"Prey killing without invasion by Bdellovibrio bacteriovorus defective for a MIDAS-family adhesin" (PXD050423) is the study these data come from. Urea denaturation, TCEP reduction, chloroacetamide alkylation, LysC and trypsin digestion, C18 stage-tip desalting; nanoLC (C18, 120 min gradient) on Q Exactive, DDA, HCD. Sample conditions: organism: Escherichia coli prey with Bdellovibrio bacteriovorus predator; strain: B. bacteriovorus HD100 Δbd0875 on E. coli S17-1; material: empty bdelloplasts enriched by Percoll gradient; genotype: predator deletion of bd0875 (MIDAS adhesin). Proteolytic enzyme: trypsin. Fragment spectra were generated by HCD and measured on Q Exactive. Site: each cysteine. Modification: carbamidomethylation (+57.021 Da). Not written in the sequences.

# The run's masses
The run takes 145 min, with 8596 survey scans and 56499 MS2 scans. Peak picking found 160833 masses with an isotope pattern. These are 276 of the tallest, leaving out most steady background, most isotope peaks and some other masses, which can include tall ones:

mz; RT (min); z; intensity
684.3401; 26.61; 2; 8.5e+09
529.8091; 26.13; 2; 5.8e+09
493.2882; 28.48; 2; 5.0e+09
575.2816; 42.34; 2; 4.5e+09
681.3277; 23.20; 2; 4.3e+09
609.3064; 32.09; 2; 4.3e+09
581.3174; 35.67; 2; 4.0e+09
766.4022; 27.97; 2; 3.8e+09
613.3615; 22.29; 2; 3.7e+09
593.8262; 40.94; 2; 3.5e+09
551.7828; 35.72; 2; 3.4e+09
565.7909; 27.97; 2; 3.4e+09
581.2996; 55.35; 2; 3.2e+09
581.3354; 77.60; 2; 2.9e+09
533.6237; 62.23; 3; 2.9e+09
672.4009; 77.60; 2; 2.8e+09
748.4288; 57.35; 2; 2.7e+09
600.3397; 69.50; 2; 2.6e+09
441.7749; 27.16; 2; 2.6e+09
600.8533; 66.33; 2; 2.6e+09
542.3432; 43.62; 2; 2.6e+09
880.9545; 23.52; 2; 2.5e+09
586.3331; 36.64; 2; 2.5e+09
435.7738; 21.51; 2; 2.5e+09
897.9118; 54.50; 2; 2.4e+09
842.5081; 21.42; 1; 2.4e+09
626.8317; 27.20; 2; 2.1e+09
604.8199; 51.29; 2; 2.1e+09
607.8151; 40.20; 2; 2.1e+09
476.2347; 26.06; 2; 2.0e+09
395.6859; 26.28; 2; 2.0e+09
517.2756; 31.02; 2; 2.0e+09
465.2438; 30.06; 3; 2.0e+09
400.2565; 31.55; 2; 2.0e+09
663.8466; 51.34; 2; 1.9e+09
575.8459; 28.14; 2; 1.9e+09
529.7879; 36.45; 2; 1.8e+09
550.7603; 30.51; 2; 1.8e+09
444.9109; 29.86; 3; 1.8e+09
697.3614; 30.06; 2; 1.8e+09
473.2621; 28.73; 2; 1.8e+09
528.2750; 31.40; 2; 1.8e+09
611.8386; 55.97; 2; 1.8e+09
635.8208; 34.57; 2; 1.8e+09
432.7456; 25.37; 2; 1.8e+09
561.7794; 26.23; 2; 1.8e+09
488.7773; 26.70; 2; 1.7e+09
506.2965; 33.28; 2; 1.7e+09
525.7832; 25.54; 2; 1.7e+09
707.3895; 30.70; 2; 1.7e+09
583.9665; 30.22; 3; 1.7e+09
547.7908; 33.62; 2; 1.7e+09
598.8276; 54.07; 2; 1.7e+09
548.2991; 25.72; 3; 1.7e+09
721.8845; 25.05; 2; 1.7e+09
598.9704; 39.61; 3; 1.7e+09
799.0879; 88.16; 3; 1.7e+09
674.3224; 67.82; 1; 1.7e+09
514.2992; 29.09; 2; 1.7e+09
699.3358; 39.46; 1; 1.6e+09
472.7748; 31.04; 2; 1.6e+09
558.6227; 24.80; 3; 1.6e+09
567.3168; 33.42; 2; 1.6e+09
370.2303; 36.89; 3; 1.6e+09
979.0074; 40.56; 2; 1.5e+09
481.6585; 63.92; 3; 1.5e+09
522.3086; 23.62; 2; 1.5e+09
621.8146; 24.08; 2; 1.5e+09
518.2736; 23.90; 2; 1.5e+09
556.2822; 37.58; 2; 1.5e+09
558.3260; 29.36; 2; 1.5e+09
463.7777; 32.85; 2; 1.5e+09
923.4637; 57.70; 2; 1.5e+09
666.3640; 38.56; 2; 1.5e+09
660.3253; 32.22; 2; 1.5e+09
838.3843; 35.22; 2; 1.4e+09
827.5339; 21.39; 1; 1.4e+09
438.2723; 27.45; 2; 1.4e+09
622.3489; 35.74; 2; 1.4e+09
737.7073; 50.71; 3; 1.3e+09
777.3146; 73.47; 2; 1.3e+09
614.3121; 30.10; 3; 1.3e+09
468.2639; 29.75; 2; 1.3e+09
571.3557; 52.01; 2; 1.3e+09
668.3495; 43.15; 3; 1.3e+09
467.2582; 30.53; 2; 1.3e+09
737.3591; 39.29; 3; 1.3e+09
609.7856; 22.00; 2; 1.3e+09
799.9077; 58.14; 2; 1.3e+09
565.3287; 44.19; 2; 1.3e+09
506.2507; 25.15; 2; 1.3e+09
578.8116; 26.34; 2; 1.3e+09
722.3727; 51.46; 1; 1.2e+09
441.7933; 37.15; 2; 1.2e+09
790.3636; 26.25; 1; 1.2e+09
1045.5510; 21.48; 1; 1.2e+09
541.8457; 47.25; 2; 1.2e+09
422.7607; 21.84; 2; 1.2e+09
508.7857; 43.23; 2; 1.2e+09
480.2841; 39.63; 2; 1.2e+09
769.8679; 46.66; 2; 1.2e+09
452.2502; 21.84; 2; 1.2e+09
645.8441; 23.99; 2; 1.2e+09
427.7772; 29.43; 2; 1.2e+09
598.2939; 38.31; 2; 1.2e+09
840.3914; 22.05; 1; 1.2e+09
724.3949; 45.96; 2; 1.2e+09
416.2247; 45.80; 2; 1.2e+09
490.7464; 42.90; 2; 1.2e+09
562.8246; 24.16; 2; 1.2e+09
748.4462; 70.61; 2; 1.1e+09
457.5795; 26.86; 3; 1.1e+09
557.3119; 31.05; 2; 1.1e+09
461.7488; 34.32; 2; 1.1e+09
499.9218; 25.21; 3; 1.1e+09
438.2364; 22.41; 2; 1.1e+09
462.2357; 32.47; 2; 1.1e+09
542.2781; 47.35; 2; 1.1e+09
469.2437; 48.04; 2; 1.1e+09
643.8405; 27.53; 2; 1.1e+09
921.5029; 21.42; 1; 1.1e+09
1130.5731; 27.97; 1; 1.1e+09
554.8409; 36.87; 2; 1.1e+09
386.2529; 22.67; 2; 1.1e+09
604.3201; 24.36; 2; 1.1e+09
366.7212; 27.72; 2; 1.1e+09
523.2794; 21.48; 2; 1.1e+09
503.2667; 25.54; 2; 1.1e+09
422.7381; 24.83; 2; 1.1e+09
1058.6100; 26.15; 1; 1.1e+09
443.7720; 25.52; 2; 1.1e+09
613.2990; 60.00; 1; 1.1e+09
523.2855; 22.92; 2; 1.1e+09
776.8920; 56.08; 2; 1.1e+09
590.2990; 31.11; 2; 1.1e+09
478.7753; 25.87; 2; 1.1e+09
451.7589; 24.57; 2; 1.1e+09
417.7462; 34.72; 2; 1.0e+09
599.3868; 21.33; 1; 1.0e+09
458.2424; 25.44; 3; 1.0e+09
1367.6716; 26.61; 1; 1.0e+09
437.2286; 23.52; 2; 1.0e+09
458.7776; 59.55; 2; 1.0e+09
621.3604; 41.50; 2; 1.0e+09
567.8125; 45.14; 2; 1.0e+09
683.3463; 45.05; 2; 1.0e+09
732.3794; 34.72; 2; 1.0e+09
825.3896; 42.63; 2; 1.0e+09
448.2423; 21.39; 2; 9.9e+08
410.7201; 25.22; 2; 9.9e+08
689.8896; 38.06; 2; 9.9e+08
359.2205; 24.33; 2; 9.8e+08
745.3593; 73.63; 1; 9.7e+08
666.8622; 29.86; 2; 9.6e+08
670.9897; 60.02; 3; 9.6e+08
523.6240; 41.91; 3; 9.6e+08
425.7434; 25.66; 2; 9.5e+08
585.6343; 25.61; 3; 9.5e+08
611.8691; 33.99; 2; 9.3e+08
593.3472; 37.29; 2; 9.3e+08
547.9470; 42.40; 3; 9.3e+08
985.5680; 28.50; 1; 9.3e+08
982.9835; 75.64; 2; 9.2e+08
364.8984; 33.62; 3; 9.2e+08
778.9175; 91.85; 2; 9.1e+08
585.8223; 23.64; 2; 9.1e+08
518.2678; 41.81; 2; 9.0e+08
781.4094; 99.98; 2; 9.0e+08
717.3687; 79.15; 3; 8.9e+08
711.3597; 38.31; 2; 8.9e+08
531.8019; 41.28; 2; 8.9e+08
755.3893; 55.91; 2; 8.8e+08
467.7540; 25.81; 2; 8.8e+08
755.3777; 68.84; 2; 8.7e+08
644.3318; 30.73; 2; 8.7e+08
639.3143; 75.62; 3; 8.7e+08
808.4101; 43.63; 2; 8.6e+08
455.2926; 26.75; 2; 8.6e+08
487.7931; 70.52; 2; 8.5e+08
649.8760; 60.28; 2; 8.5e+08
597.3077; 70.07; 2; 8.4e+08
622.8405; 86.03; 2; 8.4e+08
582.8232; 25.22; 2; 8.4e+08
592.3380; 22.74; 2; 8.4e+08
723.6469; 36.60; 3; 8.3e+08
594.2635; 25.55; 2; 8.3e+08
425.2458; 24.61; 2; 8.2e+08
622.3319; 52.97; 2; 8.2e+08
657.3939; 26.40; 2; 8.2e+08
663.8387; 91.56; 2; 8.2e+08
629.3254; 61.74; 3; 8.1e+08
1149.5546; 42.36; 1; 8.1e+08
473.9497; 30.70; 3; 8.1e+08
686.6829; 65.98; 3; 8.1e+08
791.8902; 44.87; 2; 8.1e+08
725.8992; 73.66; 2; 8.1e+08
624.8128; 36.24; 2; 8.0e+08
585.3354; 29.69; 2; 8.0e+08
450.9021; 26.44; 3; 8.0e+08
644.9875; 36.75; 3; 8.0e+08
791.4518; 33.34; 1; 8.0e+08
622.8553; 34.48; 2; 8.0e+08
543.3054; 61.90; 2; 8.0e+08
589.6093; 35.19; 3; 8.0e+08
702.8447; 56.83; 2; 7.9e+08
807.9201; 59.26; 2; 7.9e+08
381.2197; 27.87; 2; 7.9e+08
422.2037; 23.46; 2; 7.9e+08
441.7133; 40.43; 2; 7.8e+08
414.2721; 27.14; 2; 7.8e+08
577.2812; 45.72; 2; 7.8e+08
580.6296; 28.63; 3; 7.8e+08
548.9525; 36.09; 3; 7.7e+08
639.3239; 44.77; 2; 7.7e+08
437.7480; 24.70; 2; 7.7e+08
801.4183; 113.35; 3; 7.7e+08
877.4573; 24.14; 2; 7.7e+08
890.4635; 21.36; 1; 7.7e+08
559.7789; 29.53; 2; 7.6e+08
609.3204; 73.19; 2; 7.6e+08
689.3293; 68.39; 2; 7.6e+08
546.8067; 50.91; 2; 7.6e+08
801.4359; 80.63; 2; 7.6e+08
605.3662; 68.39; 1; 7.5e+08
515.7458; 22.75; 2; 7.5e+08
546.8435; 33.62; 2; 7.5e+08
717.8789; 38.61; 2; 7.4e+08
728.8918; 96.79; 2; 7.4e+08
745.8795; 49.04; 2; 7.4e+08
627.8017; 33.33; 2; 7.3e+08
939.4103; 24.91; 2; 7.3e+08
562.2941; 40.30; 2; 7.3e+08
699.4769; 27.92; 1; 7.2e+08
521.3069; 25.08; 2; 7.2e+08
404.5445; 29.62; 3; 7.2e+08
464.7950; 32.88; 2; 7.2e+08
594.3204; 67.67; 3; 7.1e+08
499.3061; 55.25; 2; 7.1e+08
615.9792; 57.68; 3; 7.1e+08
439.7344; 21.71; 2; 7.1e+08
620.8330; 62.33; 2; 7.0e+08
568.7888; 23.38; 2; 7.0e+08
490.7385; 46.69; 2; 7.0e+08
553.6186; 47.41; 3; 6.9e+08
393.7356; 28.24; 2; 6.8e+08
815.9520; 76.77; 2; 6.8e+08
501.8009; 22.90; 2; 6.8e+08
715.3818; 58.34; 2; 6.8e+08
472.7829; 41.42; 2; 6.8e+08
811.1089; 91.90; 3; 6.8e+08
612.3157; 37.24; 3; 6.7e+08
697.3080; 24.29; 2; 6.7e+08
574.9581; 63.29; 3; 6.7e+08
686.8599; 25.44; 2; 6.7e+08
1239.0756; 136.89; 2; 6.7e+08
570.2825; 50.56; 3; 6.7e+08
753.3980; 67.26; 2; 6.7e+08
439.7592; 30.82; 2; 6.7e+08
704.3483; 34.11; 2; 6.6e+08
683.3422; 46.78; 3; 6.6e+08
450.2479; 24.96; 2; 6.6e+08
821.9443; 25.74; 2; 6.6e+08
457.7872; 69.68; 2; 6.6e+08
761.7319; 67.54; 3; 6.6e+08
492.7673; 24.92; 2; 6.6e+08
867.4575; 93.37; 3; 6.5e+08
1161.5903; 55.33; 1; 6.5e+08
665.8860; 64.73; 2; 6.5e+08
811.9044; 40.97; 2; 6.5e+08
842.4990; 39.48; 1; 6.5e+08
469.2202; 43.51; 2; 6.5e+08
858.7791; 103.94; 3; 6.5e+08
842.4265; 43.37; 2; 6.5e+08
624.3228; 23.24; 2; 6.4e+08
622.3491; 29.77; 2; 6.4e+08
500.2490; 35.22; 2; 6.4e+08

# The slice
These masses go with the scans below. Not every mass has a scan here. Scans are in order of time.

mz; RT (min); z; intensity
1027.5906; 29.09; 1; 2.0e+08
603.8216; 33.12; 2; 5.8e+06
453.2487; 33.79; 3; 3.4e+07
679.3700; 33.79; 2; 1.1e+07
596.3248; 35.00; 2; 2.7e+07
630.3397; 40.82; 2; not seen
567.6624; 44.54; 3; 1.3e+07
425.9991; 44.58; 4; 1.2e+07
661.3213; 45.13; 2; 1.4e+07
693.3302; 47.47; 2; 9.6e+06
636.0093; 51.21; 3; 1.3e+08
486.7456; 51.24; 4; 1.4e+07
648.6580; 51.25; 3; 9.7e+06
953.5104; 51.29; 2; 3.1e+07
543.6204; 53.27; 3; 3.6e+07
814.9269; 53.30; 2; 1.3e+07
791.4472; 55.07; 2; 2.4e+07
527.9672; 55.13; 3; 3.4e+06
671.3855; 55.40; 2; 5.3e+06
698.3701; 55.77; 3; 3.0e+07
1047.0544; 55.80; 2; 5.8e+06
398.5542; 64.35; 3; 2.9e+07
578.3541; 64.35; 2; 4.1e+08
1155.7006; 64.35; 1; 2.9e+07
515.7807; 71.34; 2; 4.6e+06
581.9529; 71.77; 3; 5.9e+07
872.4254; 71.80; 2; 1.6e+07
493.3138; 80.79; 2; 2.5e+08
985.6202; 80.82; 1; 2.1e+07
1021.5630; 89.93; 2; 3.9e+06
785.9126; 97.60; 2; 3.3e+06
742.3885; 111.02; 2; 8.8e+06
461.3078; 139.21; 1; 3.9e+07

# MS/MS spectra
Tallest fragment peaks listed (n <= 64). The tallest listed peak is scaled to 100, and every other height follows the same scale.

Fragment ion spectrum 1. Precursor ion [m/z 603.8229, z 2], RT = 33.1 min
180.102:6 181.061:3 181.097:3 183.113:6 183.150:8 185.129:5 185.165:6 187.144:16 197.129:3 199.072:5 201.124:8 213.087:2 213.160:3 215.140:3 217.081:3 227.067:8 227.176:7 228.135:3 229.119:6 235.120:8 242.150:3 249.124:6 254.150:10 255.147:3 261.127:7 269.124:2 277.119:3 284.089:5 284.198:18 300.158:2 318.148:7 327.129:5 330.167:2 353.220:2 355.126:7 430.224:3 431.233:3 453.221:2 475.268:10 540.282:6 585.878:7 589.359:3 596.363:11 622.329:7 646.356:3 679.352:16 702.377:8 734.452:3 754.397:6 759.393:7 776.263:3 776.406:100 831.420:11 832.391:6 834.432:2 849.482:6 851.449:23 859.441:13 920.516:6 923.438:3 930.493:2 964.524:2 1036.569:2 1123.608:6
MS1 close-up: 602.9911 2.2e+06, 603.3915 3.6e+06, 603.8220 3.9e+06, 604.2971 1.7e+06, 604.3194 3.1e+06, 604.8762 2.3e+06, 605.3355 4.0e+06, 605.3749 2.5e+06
Peptide: LGIM[Oxidation]PGFGGSVR
Probability correct: 0.90
Other candidates: none close
What each peak is:
  776.406 y8
  284.198 b3
  679.352 y7
  859.441 y9-CH4SO
  475.268 y5
  759.393 y8-NH3
  622.329 y6
  318.148 int GIM[Oxidation]
  923.438 y9
  431.233 b4
  453.221 y9-H2O 2+

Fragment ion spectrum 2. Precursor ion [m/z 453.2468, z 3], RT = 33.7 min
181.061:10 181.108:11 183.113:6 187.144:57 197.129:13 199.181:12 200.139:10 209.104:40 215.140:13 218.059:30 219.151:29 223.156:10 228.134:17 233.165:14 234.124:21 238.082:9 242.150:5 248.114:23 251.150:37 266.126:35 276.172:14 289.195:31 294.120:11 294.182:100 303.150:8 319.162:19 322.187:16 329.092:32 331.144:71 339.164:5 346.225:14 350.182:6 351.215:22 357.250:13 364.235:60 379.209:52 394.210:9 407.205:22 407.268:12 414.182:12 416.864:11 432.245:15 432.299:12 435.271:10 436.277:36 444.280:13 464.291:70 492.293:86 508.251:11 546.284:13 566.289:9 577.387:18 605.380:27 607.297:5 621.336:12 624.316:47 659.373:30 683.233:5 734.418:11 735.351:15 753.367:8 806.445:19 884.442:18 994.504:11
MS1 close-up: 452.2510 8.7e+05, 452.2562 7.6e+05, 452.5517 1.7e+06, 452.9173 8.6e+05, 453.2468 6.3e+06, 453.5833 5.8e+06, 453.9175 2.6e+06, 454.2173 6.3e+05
Peptide: IIHAGLECGLFK
Probability correct: 0.99
Other candidates: none close
What each peak is:
  294.182 y2
  492.293 b5
  331.144 int CGL
  464.291 y4
  364.235 b3
  379.209 int IHAG
  624.316 y5
  266.126 int HAG
  605.380 b6
  577.387 a6
  322.187 int IHA
  735.351 y6-H2O
  346.225 b3-H2O
  276.172 y2-H2O
  199.181 a2
  407.268 y3
  994.504 y9
  734.418 b7
  435.271 b4
  566.289 y10 2+
  753.367 y6
  607.297 y5-NH3
  242.150 int AGL

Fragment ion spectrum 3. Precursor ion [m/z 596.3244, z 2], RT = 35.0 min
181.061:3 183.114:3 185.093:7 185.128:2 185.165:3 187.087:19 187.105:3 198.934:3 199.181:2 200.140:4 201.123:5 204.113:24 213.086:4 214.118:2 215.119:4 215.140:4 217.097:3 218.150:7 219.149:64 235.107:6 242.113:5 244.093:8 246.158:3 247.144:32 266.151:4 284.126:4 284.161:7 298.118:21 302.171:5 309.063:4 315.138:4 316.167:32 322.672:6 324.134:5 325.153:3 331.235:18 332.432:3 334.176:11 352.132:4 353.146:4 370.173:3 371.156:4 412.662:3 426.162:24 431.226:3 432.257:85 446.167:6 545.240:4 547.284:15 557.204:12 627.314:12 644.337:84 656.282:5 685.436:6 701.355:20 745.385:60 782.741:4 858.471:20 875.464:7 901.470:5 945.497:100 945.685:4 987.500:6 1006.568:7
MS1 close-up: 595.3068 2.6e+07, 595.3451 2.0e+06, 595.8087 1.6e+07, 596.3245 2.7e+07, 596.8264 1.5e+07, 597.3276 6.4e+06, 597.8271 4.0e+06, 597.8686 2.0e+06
Peptide: VFSITPDASVR
Probability correct: 0.99
Other candidates: none close
What each peak is:
  945.497 y9
  432.257 y4
  644.337 y6
  219.149 a2
  745.385 y7
  247.144 b2
  316.167 b3-H2O
  858.471 y8
  547.284 y5
  627.314 y6-NH3
  334.176 b3
  185.093 int PD-CO
  284.161 int SIT-H2O
  235.107 int FS
  322.672 y6 2+
  201.123 int SI
  302.171 int SIT
  215.140 int IT
  213.086 int PD
  284.126 int PDA
  371.156 int PDAS
  217.097 int FS-H2O
  183.114 int SI-H2O

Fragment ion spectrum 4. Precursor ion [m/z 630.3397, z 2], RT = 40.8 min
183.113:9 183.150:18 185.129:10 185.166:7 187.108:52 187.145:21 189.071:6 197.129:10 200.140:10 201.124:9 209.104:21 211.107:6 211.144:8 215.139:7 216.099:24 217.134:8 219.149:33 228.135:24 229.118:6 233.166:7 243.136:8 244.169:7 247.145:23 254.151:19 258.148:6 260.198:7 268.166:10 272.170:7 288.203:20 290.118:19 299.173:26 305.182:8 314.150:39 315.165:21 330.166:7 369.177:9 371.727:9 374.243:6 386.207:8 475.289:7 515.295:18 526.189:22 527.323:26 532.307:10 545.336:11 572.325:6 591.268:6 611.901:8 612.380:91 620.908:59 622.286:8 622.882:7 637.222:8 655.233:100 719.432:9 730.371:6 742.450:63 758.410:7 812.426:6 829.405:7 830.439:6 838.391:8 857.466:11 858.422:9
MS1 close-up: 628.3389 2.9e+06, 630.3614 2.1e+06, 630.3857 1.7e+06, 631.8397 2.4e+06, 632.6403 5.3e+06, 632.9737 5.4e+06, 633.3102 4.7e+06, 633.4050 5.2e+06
Peptide: MGTLDPLGTNIK
Probability correct: 0.90
Other candidates: none close
What each peak is:
  742.450 y7
  290.118 b3
  857.466 y8
  532.307 y5
  371.727 y7 2+
  475.289 y4
  260.198 y2
  374.243 y3
  189.071 b2

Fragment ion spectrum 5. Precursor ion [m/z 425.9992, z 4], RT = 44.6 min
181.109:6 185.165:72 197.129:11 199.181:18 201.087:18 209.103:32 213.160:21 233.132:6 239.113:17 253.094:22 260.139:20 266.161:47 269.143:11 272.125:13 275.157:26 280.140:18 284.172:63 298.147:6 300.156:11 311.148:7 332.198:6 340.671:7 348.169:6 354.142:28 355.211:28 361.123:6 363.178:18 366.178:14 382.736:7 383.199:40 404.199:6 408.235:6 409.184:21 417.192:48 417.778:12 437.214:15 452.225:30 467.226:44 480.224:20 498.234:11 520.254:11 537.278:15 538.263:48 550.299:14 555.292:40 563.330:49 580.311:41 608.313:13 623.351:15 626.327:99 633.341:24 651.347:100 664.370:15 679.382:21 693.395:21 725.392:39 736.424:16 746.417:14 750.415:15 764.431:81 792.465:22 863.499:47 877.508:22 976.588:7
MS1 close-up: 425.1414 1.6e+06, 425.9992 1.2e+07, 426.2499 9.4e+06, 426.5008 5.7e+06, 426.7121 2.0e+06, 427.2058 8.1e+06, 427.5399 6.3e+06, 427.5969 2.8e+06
Peptide: VLITHDLALVAEAAHK
Probability correct: 0.99
Other candidates: none close
What each peak is:
  626.327 y6
  185.165 a2
  284.172 y2
  538.263 y5-NH3
  266.161 y2-H2O
  863.499 b8
  467.226 int ITHD
  555.292 y5
  725.392 y7
  354.142 int THD
  355.211 y3
  792.465 b7
  409.184 int EAAH
  213.160 b2
  679.382 b6
  280.140 int AAH
  537.278 y5-H2O
  437.214 int HDLA
  366.178 int HDL
  608.313 y6-H2O
  272.125 int AEA
  269.143 y5-H2O 2+
  300.156 int DLA
  976.588 b9
  408.235 y4-H2O

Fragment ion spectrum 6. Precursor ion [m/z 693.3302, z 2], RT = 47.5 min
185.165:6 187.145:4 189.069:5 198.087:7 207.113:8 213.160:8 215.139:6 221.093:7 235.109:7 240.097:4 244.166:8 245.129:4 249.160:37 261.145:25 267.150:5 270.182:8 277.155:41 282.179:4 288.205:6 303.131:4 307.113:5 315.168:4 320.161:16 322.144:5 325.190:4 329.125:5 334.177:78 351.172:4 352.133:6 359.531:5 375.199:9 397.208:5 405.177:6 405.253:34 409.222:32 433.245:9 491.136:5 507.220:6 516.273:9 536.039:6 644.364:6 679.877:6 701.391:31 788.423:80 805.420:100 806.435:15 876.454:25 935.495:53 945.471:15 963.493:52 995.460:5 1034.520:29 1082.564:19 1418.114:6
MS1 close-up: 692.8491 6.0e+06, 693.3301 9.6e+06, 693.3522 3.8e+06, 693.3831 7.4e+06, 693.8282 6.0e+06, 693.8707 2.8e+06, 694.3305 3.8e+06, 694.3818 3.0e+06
Peptide: GMYASAPALDFSR
Probability correct: 0.99
Other candidates: none close
What each peak is:
  805.420 y7
  963.493 y9
  409.222 y3
  1034.520 y10
  876.454 y8
  945.471 y9-H2O
  352.133 b3
  507.220 y4-NH3
  397.208 int PALD
  189.069 b2
  245.129 y2-NH3
  282.179 int PAL

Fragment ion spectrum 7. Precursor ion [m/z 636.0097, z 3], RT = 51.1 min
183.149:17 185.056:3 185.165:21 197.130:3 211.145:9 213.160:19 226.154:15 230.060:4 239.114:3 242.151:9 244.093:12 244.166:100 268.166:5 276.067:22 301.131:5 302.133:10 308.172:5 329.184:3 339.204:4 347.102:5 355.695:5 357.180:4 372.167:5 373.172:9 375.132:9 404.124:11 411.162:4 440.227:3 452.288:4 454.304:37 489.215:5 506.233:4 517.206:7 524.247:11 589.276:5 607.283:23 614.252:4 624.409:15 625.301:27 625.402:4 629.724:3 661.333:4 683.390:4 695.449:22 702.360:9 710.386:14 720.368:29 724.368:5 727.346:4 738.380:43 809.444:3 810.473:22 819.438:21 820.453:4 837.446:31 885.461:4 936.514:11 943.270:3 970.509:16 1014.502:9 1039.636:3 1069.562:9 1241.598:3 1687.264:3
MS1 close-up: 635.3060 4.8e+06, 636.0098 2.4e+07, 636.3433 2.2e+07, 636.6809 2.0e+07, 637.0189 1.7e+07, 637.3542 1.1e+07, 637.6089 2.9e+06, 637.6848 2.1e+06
Peptide: LGHTDTLVVCDAGLPIPK
Probability correct: 0.99
Other candidates: none close
What each peak is:
  244.166 y2
  738.380 b7
  454.304 y4
  837.446 b8
  720.368 b7-H2O
  625.301 b6
  607.283 b6-H2O
  695.449 y7
  810.473 y8
  276.067 int CD
  185.165 int LV-CO
  819.438 b8-H2O
  213.160 int LV
  183.149 int LP-CO
  970.509 y9
  226.154 y2-H2O
  624.409 y6
  710.386 a7
  244.093 int DAG
  524.247 b5
  404.124 int CDAG
  936.514 b9
  211.145 int LP
  375.132 int VCD
  242.151 int AGL
  268.166 int GLP
  347.102 int CDA
  308.172 b3
  411.162 int GHTD
  506.233 b5-H2O
  357.180 int DAGL
  339.204 int AGLP
  239.114 int HT

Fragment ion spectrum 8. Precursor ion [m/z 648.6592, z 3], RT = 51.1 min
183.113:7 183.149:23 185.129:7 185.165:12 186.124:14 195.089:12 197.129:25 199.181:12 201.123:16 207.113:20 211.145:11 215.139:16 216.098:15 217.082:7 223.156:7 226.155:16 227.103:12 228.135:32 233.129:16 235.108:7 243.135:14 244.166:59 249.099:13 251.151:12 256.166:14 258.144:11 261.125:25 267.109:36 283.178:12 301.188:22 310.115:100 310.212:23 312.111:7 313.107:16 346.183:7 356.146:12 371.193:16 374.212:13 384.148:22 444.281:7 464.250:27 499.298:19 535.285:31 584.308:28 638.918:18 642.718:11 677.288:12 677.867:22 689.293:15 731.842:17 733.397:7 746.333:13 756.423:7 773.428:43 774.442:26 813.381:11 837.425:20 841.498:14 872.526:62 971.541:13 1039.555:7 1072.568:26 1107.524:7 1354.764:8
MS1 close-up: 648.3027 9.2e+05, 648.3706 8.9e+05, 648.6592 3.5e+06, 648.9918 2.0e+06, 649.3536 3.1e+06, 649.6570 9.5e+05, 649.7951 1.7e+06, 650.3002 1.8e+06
Peptide: not identified

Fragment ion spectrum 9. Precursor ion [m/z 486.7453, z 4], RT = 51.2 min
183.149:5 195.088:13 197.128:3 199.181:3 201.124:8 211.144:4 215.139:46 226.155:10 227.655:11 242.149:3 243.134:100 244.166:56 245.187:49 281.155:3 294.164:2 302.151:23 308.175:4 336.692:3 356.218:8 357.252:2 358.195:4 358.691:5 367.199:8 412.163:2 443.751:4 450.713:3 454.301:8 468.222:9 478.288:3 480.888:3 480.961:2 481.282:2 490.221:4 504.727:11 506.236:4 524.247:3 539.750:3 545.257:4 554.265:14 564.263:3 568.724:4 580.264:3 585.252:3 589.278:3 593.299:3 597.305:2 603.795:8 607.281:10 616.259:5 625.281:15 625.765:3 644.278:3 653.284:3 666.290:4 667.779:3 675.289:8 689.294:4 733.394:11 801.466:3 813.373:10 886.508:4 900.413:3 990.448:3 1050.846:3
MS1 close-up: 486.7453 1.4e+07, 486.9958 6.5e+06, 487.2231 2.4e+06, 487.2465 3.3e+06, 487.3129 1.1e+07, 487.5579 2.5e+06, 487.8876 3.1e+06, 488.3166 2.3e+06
Peptide: none found

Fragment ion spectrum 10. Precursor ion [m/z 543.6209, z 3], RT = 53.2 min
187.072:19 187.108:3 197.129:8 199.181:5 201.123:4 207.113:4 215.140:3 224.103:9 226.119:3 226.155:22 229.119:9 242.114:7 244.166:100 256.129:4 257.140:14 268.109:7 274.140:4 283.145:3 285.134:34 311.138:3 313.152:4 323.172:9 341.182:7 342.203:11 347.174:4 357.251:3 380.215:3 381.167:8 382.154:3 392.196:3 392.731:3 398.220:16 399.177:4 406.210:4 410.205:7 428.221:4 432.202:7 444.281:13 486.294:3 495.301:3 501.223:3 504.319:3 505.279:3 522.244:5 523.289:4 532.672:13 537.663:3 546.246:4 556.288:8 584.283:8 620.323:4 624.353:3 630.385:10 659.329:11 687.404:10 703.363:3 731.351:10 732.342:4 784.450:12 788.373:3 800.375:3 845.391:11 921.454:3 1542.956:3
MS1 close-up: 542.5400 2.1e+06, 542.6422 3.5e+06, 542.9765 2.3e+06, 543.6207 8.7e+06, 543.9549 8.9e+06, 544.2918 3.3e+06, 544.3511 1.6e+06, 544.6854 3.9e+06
Peptide: GEIFHFNPGSVSIPK
Probability correct: 0.99
Other candidates: none close
What each peak is:
  244.166 y2
  226.155 y2-H2O
  187.072 b2
  398.220 int IFH
  444.281 y4
  784.450 y8
  845.391 b7
  731.351 b6
  687.404 y7
  630.385 y6
  224.103 int PGS-H2O
  584.283 b5
  556.288 a5
  242.114 int PGS
  432.202 int FHF
  341.182 int PGSV
  256.129 int SVS-H2O
  399.177 int HFN
  523.289 y10 2+
  274.140 int SVS
  546.246 int FHFN
  392.731 y8 2+
  357.251 y3

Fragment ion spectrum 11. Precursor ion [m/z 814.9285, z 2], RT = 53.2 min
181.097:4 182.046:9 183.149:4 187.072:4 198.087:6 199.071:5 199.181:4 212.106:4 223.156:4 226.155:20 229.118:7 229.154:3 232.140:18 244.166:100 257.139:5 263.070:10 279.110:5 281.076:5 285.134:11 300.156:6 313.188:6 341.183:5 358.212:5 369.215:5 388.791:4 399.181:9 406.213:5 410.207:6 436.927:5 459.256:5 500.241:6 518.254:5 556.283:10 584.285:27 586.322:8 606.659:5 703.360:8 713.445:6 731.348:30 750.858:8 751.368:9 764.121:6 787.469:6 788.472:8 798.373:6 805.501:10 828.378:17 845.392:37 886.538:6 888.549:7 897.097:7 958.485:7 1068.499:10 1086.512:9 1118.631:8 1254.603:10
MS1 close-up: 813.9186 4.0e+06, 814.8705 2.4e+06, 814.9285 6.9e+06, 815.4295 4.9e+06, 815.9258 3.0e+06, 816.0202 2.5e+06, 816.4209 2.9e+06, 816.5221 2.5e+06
Same neutral mass as scan 10, in a different charge state and at about the same time. Shared peaks include scan 10's b2, b5, b6, b7 and y2.
Peptide: GEIFHFNPGSVSIPK
Probability correct: 0.99
Other candidates: none close
What each peak is:
  244.166 y2
  845.392 b7
  731.348 b6
  584.285 b5
  226.155 y2-H2O
  828.378 b7-NH3
  285.134 int FH
  1254.603 b12-H2O
  1068.499 b10-H2O
  1086.512 b10
  399.181 int HFN
  703.360 a6
  300.156 b3
  500.241 b9 2+
  257.139 int FH-CO
  341.183 int PGSV
  187.072 b2

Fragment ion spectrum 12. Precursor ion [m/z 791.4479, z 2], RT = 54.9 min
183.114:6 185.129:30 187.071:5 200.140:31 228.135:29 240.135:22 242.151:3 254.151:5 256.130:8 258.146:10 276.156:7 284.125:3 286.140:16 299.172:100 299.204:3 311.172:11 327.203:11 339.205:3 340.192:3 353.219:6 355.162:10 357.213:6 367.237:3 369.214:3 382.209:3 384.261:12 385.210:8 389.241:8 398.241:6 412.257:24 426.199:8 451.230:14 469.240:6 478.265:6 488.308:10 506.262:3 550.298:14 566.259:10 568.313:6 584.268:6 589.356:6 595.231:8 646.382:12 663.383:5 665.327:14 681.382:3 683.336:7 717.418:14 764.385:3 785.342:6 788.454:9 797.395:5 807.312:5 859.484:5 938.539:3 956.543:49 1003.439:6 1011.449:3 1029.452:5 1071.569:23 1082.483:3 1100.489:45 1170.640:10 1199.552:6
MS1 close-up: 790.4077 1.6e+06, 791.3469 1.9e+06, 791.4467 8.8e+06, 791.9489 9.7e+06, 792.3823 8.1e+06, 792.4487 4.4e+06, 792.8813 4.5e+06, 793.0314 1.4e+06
Peptide: AINLVDPAAAGTVIEK
Probability correct: 0.99
Other candidates: none close
What each peak is:
  299.172 b3
  956.543 y10
  200.140 int IN-CO
  185.129 b2
  228.135 int IN
  412.257 b4
  1071.569 y11
  240.135 int PAA
  717.418 y7
  384.261 a4
  646.382 y6
  327.203 int NLV
  311.172 int PAAA
  258.146 y2-H2O
  355.162 int DPAA
  488.308 y4
  1170.640 y12
  788.454 y8
  389.241 y3
  276.156 y2
  469.240 int PAAAGT
  589.356 y5
  859.484 y9
  284.125 int DPA
  938.539 y10-H2O

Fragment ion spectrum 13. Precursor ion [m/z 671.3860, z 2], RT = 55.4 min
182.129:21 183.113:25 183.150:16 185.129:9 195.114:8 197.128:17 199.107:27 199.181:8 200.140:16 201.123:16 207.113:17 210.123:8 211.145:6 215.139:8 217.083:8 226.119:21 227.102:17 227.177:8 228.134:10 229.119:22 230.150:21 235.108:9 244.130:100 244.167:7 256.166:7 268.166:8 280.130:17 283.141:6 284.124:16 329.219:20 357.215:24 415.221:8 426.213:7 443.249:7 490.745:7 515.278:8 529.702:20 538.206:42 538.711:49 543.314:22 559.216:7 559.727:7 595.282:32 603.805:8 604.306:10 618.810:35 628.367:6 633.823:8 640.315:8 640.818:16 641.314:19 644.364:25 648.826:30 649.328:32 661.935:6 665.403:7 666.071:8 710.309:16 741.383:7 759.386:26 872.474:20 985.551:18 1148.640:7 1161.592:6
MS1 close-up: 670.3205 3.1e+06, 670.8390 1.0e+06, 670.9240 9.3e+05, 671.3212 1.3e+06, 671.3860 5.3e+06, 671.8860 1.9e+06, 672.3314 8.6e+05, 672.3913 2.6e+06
Peptide: TAAILLDTKGPEI
Probability correct: 0.99
Other candidates: none close
What each peak is:
  244.130 b3
  759.386 y7
  644.364 y6
  357.215 b4
  543.314 y5
  226.119 b3-H2O
  329.219 a4
  872.474 y8
  985.551 y9
  284.124 int GPE
  415.221 y4
  256.166 int AAI
  443.249 int LLDT
  741.383 y7-H2O

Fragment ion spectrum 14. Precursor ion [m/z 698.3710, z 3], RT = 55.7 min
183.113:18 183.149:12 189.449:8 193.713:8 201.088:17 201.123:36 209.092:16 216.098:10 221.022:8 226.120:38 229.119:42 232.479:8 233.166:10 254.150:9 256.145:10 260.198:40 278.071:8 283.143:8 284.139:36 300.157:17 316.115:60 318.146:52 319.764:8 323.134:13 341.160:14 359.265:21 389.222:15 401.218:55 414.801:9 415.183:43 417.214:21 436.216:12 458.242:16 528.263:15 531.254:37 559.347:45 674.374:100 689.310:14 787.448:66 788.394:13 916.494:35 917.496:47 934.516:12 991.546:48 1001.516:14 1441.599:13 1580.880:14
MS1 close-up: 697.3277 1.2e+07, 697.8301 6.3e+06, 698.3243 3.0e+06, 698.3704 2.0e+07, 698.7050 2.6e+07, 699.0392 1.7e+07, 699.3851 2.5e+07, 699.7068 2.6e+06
Peptide: LDNKPGYVNTGFIDAEVLK
Probability correct: 0.99
Other candidates: none close
What each peak is:
  674.374 y6
  787.448 y7
  316.115 int DAE
  318.146 int PGY
  991.546 y9
  917.496 y8-NH3
  559.347 y5
  415.183 int DAEV
  229.119 b2
  260.198 y2
  531.254 int PGYVN
  201.123 a2
  359.265 y3
  417.214 int PGYV
  201.088 int AE
  300.157 int IDA
  1001.516 b9
  788.394 b7
  934.516 y8
  216.098 int NT

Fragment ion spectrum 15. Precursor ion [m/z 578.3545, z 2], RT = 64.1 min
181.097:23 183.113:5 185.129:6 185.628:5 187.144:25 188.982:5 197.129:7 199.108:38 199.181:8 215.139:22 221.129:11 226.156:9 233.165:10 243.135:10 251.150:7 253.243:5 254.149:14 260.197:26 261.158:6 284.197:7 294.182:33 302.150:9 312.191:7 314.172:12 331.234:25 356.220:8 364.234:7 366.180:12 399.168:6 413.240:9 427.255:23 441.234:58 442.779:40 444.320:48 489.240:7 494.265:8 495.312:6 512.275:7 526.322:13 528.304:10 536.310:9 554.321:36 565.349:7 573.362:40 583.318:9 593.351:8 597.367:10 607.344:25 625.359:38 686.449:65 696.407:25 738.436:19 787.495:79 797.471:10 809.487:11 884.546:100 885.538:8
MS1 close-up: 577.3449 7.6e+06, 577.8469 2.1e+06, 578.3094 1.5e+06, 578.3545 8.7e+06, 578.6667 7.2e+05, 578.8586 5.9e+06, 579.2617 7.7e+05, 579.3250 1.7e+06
Peptide: ASLPTIELALK
Probability correct: 0.99
Other candidates: none close
What each peak is:
  884.546 y8
  787.495 y7
  686.449 y6
  441.234 int PTIE
  444.320 y4
  573.362 y5
  442.779 y8 2+
  625.359 int PTIELA
  554.321 int PTIEL
  294.182 int LPT-H2O
  260.197 y2
  331.234 y3
  427.255 int IELA
  254.149 b3-H2O
  314.172 int ELA
  356.220 int IEL
  312.191 int LPT

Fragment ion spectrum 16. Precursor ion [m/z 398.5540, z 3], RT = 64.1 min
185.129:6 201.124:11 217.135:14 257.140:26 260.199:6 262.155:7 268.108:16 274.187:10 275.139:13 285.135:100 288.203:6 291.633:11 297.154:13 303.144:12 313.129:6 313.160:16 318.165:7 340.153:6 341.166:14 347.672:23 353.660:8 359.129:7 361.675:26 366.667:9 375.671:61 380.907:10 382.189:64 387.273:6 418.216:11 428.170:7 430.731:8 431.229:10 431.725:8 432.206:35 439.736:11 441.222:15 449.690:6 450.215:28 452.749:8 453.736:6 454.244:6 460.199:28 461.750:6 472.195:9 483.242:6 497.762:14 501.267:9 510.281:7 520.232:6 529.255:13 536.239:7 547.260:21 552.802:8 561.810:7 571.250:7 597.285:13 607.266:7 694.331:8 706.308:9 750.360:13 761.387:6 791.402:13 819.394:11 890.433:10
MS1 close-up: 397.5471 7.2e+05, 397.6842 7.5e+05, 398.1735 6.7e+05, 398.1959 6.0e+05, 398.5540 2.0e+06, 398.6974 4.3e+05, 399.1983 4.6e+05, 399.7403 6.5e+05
Peptide: unidentified

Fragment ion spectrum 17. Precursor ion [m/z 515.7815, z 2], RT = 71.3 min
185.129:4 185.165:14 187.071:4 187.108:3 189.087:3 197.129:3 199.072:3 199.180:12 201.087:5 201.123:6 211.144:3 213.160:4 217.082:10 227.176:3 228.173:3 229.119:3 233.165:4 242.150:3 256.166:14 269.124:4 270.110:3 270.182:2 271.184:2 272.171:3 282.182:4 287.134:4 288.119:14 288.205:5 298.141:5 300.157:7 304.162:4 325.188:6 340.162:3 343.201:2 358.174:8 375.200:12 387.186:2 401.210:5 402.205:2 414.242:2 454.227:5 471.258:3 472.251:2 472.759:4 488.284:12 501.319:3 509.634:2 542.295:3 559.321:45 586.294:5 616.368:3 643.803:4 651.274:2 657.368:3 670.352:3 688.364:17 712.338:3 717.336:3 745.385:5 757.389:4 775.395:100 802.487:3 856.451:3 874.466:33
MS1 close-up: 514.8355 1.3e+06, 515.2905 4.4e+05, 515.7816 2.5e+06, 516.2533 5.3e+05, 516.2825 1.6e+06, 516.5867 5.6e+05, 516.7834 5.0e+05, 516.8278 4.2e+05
Peptide: [Carbamyl]-LVSEALAER
Probability correct: 0.85
Other candidates: other (0.15)
What each peak is:
  775.395 y7
  559.321 y5
  874.466 y8
  688.364 y6
  288.119 int SEA
  256.166 b2
  488.284 y4
  375.200 y3
  217.082 int SE
  358.174 y3-NH3
  325.188 b3-H2O
  454.227 b4-H2O
  201.087 int EA
  757.389 y7-H2O
  304.162 y2
  287.134 y2-NH3
  185.129 int AL
  670.352 y6-H2O
  471.258 y4-NH3
  187.108 int VS
  189.087 int SE-CO
  199.072 int SE-H2O
  856.451 b8
  542.295 y5-NH3
  228.173 a2
  270.110 int SEA-H2O
  387.186 int VSEA
  343.201 b3

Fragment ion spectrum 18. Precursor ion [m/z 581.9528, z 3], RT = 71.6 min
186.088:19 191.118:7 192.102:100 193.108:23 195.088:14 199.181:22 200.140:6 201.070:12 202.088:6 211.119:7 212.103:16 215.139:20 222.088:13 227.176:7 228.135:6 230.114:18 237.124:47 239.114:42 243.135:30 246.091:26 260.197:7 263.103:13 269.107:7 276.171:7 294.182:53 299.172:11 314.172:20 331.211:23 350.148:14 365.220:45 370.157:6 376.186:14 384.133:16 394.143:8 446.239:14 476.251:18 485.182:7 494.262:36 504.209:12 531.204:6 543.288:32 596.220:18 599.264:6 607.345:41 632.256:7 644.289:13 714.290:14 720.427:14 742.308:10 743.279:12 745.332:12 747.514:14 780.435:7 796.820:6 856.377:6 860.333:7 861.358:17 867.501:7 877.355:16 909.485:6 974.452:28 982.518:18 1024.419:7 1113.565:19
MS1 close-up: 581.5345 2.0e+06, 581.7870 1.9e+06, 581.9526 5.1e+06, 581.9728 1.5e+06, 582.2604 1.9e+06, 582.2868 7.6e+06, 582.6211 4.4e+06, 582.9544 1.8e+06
Peptide: YTQTHMDFIIEAFK
Probability correct: 0.99
Other candidates: none close
What each peak is:
  294.182 y2
  237.124 a2
  365.220 y3
  607.345 y5
  494.262 y4
  314.172 int IEA
  1113.565 y9
  982.518 y8
  476.251 y4-H2O
  877.355 b7
  384.133 int HMD
  376.186 int DFI
  720.427 y6
  394.143 int MDF
  1024.419 b8
  276.171 y2-H2O
  485.182 int THMD
  860.333 b7-NH3
  867.501 y7
  370.157 int THM
  531.204 int HMDF

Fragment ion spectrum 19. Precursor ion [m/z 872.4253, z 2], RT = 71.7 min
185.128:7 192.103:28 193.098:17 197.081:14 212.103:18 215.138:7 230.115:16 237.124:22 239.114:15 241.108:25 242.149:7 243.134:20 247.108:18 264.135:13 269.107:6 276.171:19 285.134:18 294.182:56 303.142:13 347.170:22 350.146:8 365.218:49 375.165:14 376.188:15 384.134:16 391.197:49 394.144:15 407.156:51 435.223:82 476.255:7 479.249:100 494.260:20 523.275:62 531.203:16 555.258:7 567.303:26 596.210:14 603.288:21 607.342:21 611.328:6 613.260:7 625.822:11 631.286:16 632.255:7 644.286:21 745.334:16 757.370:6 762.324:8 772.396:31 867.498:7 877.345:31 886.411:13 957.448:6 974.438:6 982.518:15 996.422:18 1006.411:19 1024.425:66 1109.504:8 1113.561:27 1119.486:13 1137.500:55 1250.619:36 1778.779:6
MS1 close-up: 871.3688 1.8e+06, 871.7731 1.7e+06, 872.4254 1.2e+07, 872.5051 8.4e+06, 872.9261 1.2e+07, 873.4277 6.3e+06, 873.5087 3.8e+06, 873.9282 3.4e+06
Same neutral mass as scan 18, in a different charge state and at about the same time. The peaks in common include scan 18's b8, y2, y3, y4, y5, y7, y8 and y9.
Peptide: YTQTHMDFIIEAFK
Probability correct: 0.99
Other candidates: none close
What each peak is:
  1024.425 b8
  294.182 y2
  1137.500 b9
  365.218 y3
  1250.619 y10
  877.345 b7
  1113.561 y9
  237.124 a2
  603.288 a5
  607.342 y5
  494.260 y4
  1006.411 b8-H2O
  276.171 y2-H2O
  996.422 a8
  247.108 b2-H2O
  384.134 int HMD
  631.286 b5
  531.203 int HMDF
  376.188 int DFI
  394.144 int MDF
  982.518 y8
  375.165 b3-H2O
  1119.486 b9-H2O
  625.822 y10 2+
  1109.504 a9
  762.324 b6
  476.255 y4-H2O
  867.498 y7

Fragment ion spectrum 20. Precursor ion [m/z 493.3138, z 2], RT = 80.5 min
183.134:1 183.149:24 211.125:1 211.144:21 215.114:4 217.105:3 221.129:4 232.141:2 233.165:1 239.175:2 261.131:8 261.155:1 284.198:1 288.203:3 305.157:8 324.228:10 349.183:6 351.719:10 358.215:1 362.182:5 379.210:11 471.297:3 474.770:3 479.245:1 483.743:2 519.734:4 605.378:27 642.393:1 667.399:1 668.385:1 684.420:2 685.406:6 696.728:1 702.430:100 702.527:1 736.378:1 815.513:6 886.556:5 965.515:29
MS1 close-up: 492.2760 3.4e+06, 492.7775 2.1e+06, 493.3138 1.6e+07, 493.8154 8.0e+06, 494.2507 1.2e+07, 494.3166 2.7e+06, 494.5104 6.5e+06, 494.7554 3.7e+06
Peptide: VAIPLLFGR
Probability correct: 0.99
Other candidates: none close
What each peak is:
  702.430 y6
  605.378 y5
  183.149 int IP-CO
  211.144 int IP
  379.210 y3
  324.228 int IPL
  351.719 y6 2+
  685.406 y6-NH3
  815.513 y7
  362.182 y3-NH3
  886.556 y8
  215.114 y2-NH3
  471.297 int PLLF
  232.141 y2
  284.198 b3

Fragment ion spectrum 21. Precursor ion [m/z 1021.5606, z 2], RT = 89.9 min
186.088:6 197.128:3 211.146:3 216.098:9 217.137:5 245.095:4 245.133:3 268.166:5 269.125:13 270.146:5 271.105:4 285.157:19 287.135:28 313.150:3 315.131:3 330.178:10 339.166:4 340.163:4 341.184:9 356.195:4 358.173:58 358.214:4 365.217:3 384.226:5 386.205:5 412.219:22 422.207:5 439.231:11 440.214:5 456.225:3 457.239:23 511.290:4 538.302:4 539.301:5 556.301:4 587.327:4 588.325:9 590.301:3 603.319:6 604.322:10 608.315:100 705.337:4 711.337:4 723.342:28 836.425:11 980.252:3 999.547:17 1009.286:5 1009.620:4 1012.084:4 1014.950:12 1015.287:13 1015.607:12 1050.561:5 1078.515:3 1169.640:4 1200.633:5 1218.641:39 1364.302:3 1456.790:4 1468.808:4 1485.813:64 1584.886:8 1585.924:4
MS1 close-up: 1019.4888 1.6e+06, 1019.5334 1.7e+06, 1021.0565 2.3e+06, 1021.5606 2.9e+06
Peptide: none found

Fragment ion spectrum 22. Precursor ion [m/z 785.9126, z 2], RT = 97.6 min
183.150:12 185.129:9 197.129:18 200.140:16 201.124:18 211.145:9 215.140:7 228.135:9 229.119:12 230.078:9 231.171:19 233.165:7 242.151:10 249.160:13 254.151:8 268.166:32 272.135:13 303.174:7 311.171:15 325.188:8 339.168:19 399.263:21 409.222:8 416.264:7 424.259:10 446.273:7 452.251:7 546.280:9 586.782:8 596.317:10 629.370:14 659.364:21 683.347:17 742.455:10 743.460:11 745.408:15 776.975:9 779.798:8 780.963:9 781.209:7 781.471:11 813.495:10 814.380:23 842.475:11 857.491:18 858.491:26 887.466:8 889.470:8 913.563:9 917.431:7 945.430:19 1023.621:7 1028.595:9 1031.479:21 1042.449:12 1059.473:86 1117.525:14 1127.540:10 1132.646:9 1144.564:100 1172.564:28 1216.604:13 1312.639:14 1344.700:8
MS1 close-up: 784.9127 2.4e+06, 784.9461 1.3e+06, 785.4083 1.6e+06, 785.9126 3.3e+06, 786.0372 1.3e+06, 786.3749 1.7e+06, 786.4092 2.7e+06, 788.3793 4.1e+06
Peptide: RDPLNSMMNIPAVL
Probability correct: 0.99
Other candidates: none close
What each peak is:
  1144.564 a10
  1059.473 b9
  268.166 int PAV
  1172.564 b10
  814.380 b7
  1031.479 a9
  399.263 y4
  945.430 b8
  231.171 y2
  683.347 b6
  272.135 b2
  1042.449 b9-NH3
  596.317 b5
  586.782 b10 2+
  325.188 int PLN
  917.431 a8

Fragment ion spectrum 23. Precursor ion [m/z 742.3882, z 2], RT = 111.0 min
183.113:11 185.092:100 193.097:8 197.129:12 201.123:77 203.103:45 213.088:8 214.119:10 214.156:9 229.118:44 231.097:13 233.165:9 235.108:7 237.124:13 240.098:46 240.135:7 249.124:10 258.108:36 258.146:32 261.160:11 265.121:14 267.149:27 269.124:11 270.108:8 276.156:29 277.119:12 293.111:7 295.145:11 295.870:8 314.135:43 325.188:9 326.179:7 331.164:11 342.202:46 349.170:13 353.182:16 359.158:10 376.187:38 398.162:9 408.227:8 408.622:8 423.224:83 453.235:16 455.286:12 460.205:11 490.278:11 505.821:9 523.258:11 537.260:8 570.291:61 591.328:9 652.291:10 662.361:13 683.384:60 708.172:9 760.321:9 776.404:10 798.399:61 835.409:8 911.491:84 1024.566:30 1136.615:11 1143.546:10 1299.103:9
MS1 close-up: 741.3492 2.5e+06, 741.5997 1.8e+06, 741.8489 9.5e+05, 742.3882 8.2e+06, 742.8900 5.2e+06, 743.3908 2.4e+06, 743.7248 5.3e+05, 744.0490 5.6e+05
Peptide: TTEQILDLFFEK
Probability correct: 0.99
Other candidates: none close
What each peak is:
  185.092 b2-H2O
  911.491 y7
  423.224 y3
  201.123 int LD-CO
  570.291 y4
  798.399 y6
  683.384 y5
  342.202 int ILD
  240.098 int EQ-H2O
  203.103 b2
  229.118 int LD
  314.135 b3-H2O
  376.187 int DLF
  258.108 int EQ
  258.146 y2-H2O
  1024.566 y8
  276.156 y2
  267.149 int FF-CO
  231.097 int TE
  277.119 int FE
  455.286 int ILDL
  523.258 int DLFF
  261.160 int LF
  295.145 int FF
  460.205 b4
  359.158 int TEQ
  249.124 int FE-CO
  233.165 int LF-CO
  408.227 int LFF
  213.088 int TE-H2O

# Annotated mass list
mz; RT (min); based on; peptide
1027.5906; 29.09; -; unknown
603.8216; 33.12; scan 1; LGIM[Oxidation]PGFGGSVR
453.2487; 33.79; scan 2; IIHAGLECGLFK
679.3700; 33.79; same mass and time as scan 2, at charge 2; IIHAGLECGLFK
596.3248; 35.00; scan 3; VFSITPDASVR
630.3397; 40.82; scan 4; MGTLDPLGTNIK
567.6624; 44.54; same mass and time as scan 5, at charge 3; VLITHDLALVAEAAHK
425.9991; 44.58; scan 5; VLITHDLALVAEAAHK
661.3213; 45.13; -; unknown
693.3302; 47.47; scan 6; GMYASAPALDFSR
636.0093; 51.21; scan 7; LGHTDTLVVCDAGLPIPK
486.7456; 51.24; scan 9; unknown
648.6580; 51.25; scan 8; unknown
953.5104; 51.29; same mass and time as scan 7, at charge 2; LGHTDTLVVCDAGLPIPK
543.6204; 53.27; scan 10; GEIFHFNPGSVSIPK
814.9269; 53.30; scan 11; GEIFHFNPGSVSIPK
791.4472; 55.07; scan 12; AINLVDPAAAGTVIEK
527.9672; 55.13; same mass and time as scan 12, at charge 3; AINLVDPAAAGTVIEK
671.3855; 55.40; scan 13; TAAILLDTKGPEI
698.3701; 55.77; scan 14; LDNKPGYVNTGFIDAEVLK
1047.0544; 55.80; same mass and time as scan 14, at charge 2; LDNKPGYVNTGFIDAEVLK
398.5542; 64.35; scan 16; unknown
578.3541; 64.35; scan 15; ASLPTIELALK
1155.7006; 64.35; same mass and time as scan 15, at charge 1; ASLPTIELALK
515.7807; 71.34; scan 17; [Carbamyl]-LVSEALAER
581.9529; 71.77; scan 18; YTQTHMDFIIEAFK
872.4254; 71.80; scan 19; YTQTHMDFIIEAFK
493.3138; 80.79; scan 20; VAIPLLFGR
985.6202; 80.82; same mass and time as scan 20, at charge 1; VAIPLLFGR
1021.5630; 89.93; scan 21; unknown
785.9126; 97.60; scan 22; RDPLNSMMNIPAVL
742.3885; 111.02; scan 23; TTEQILDLFFEK
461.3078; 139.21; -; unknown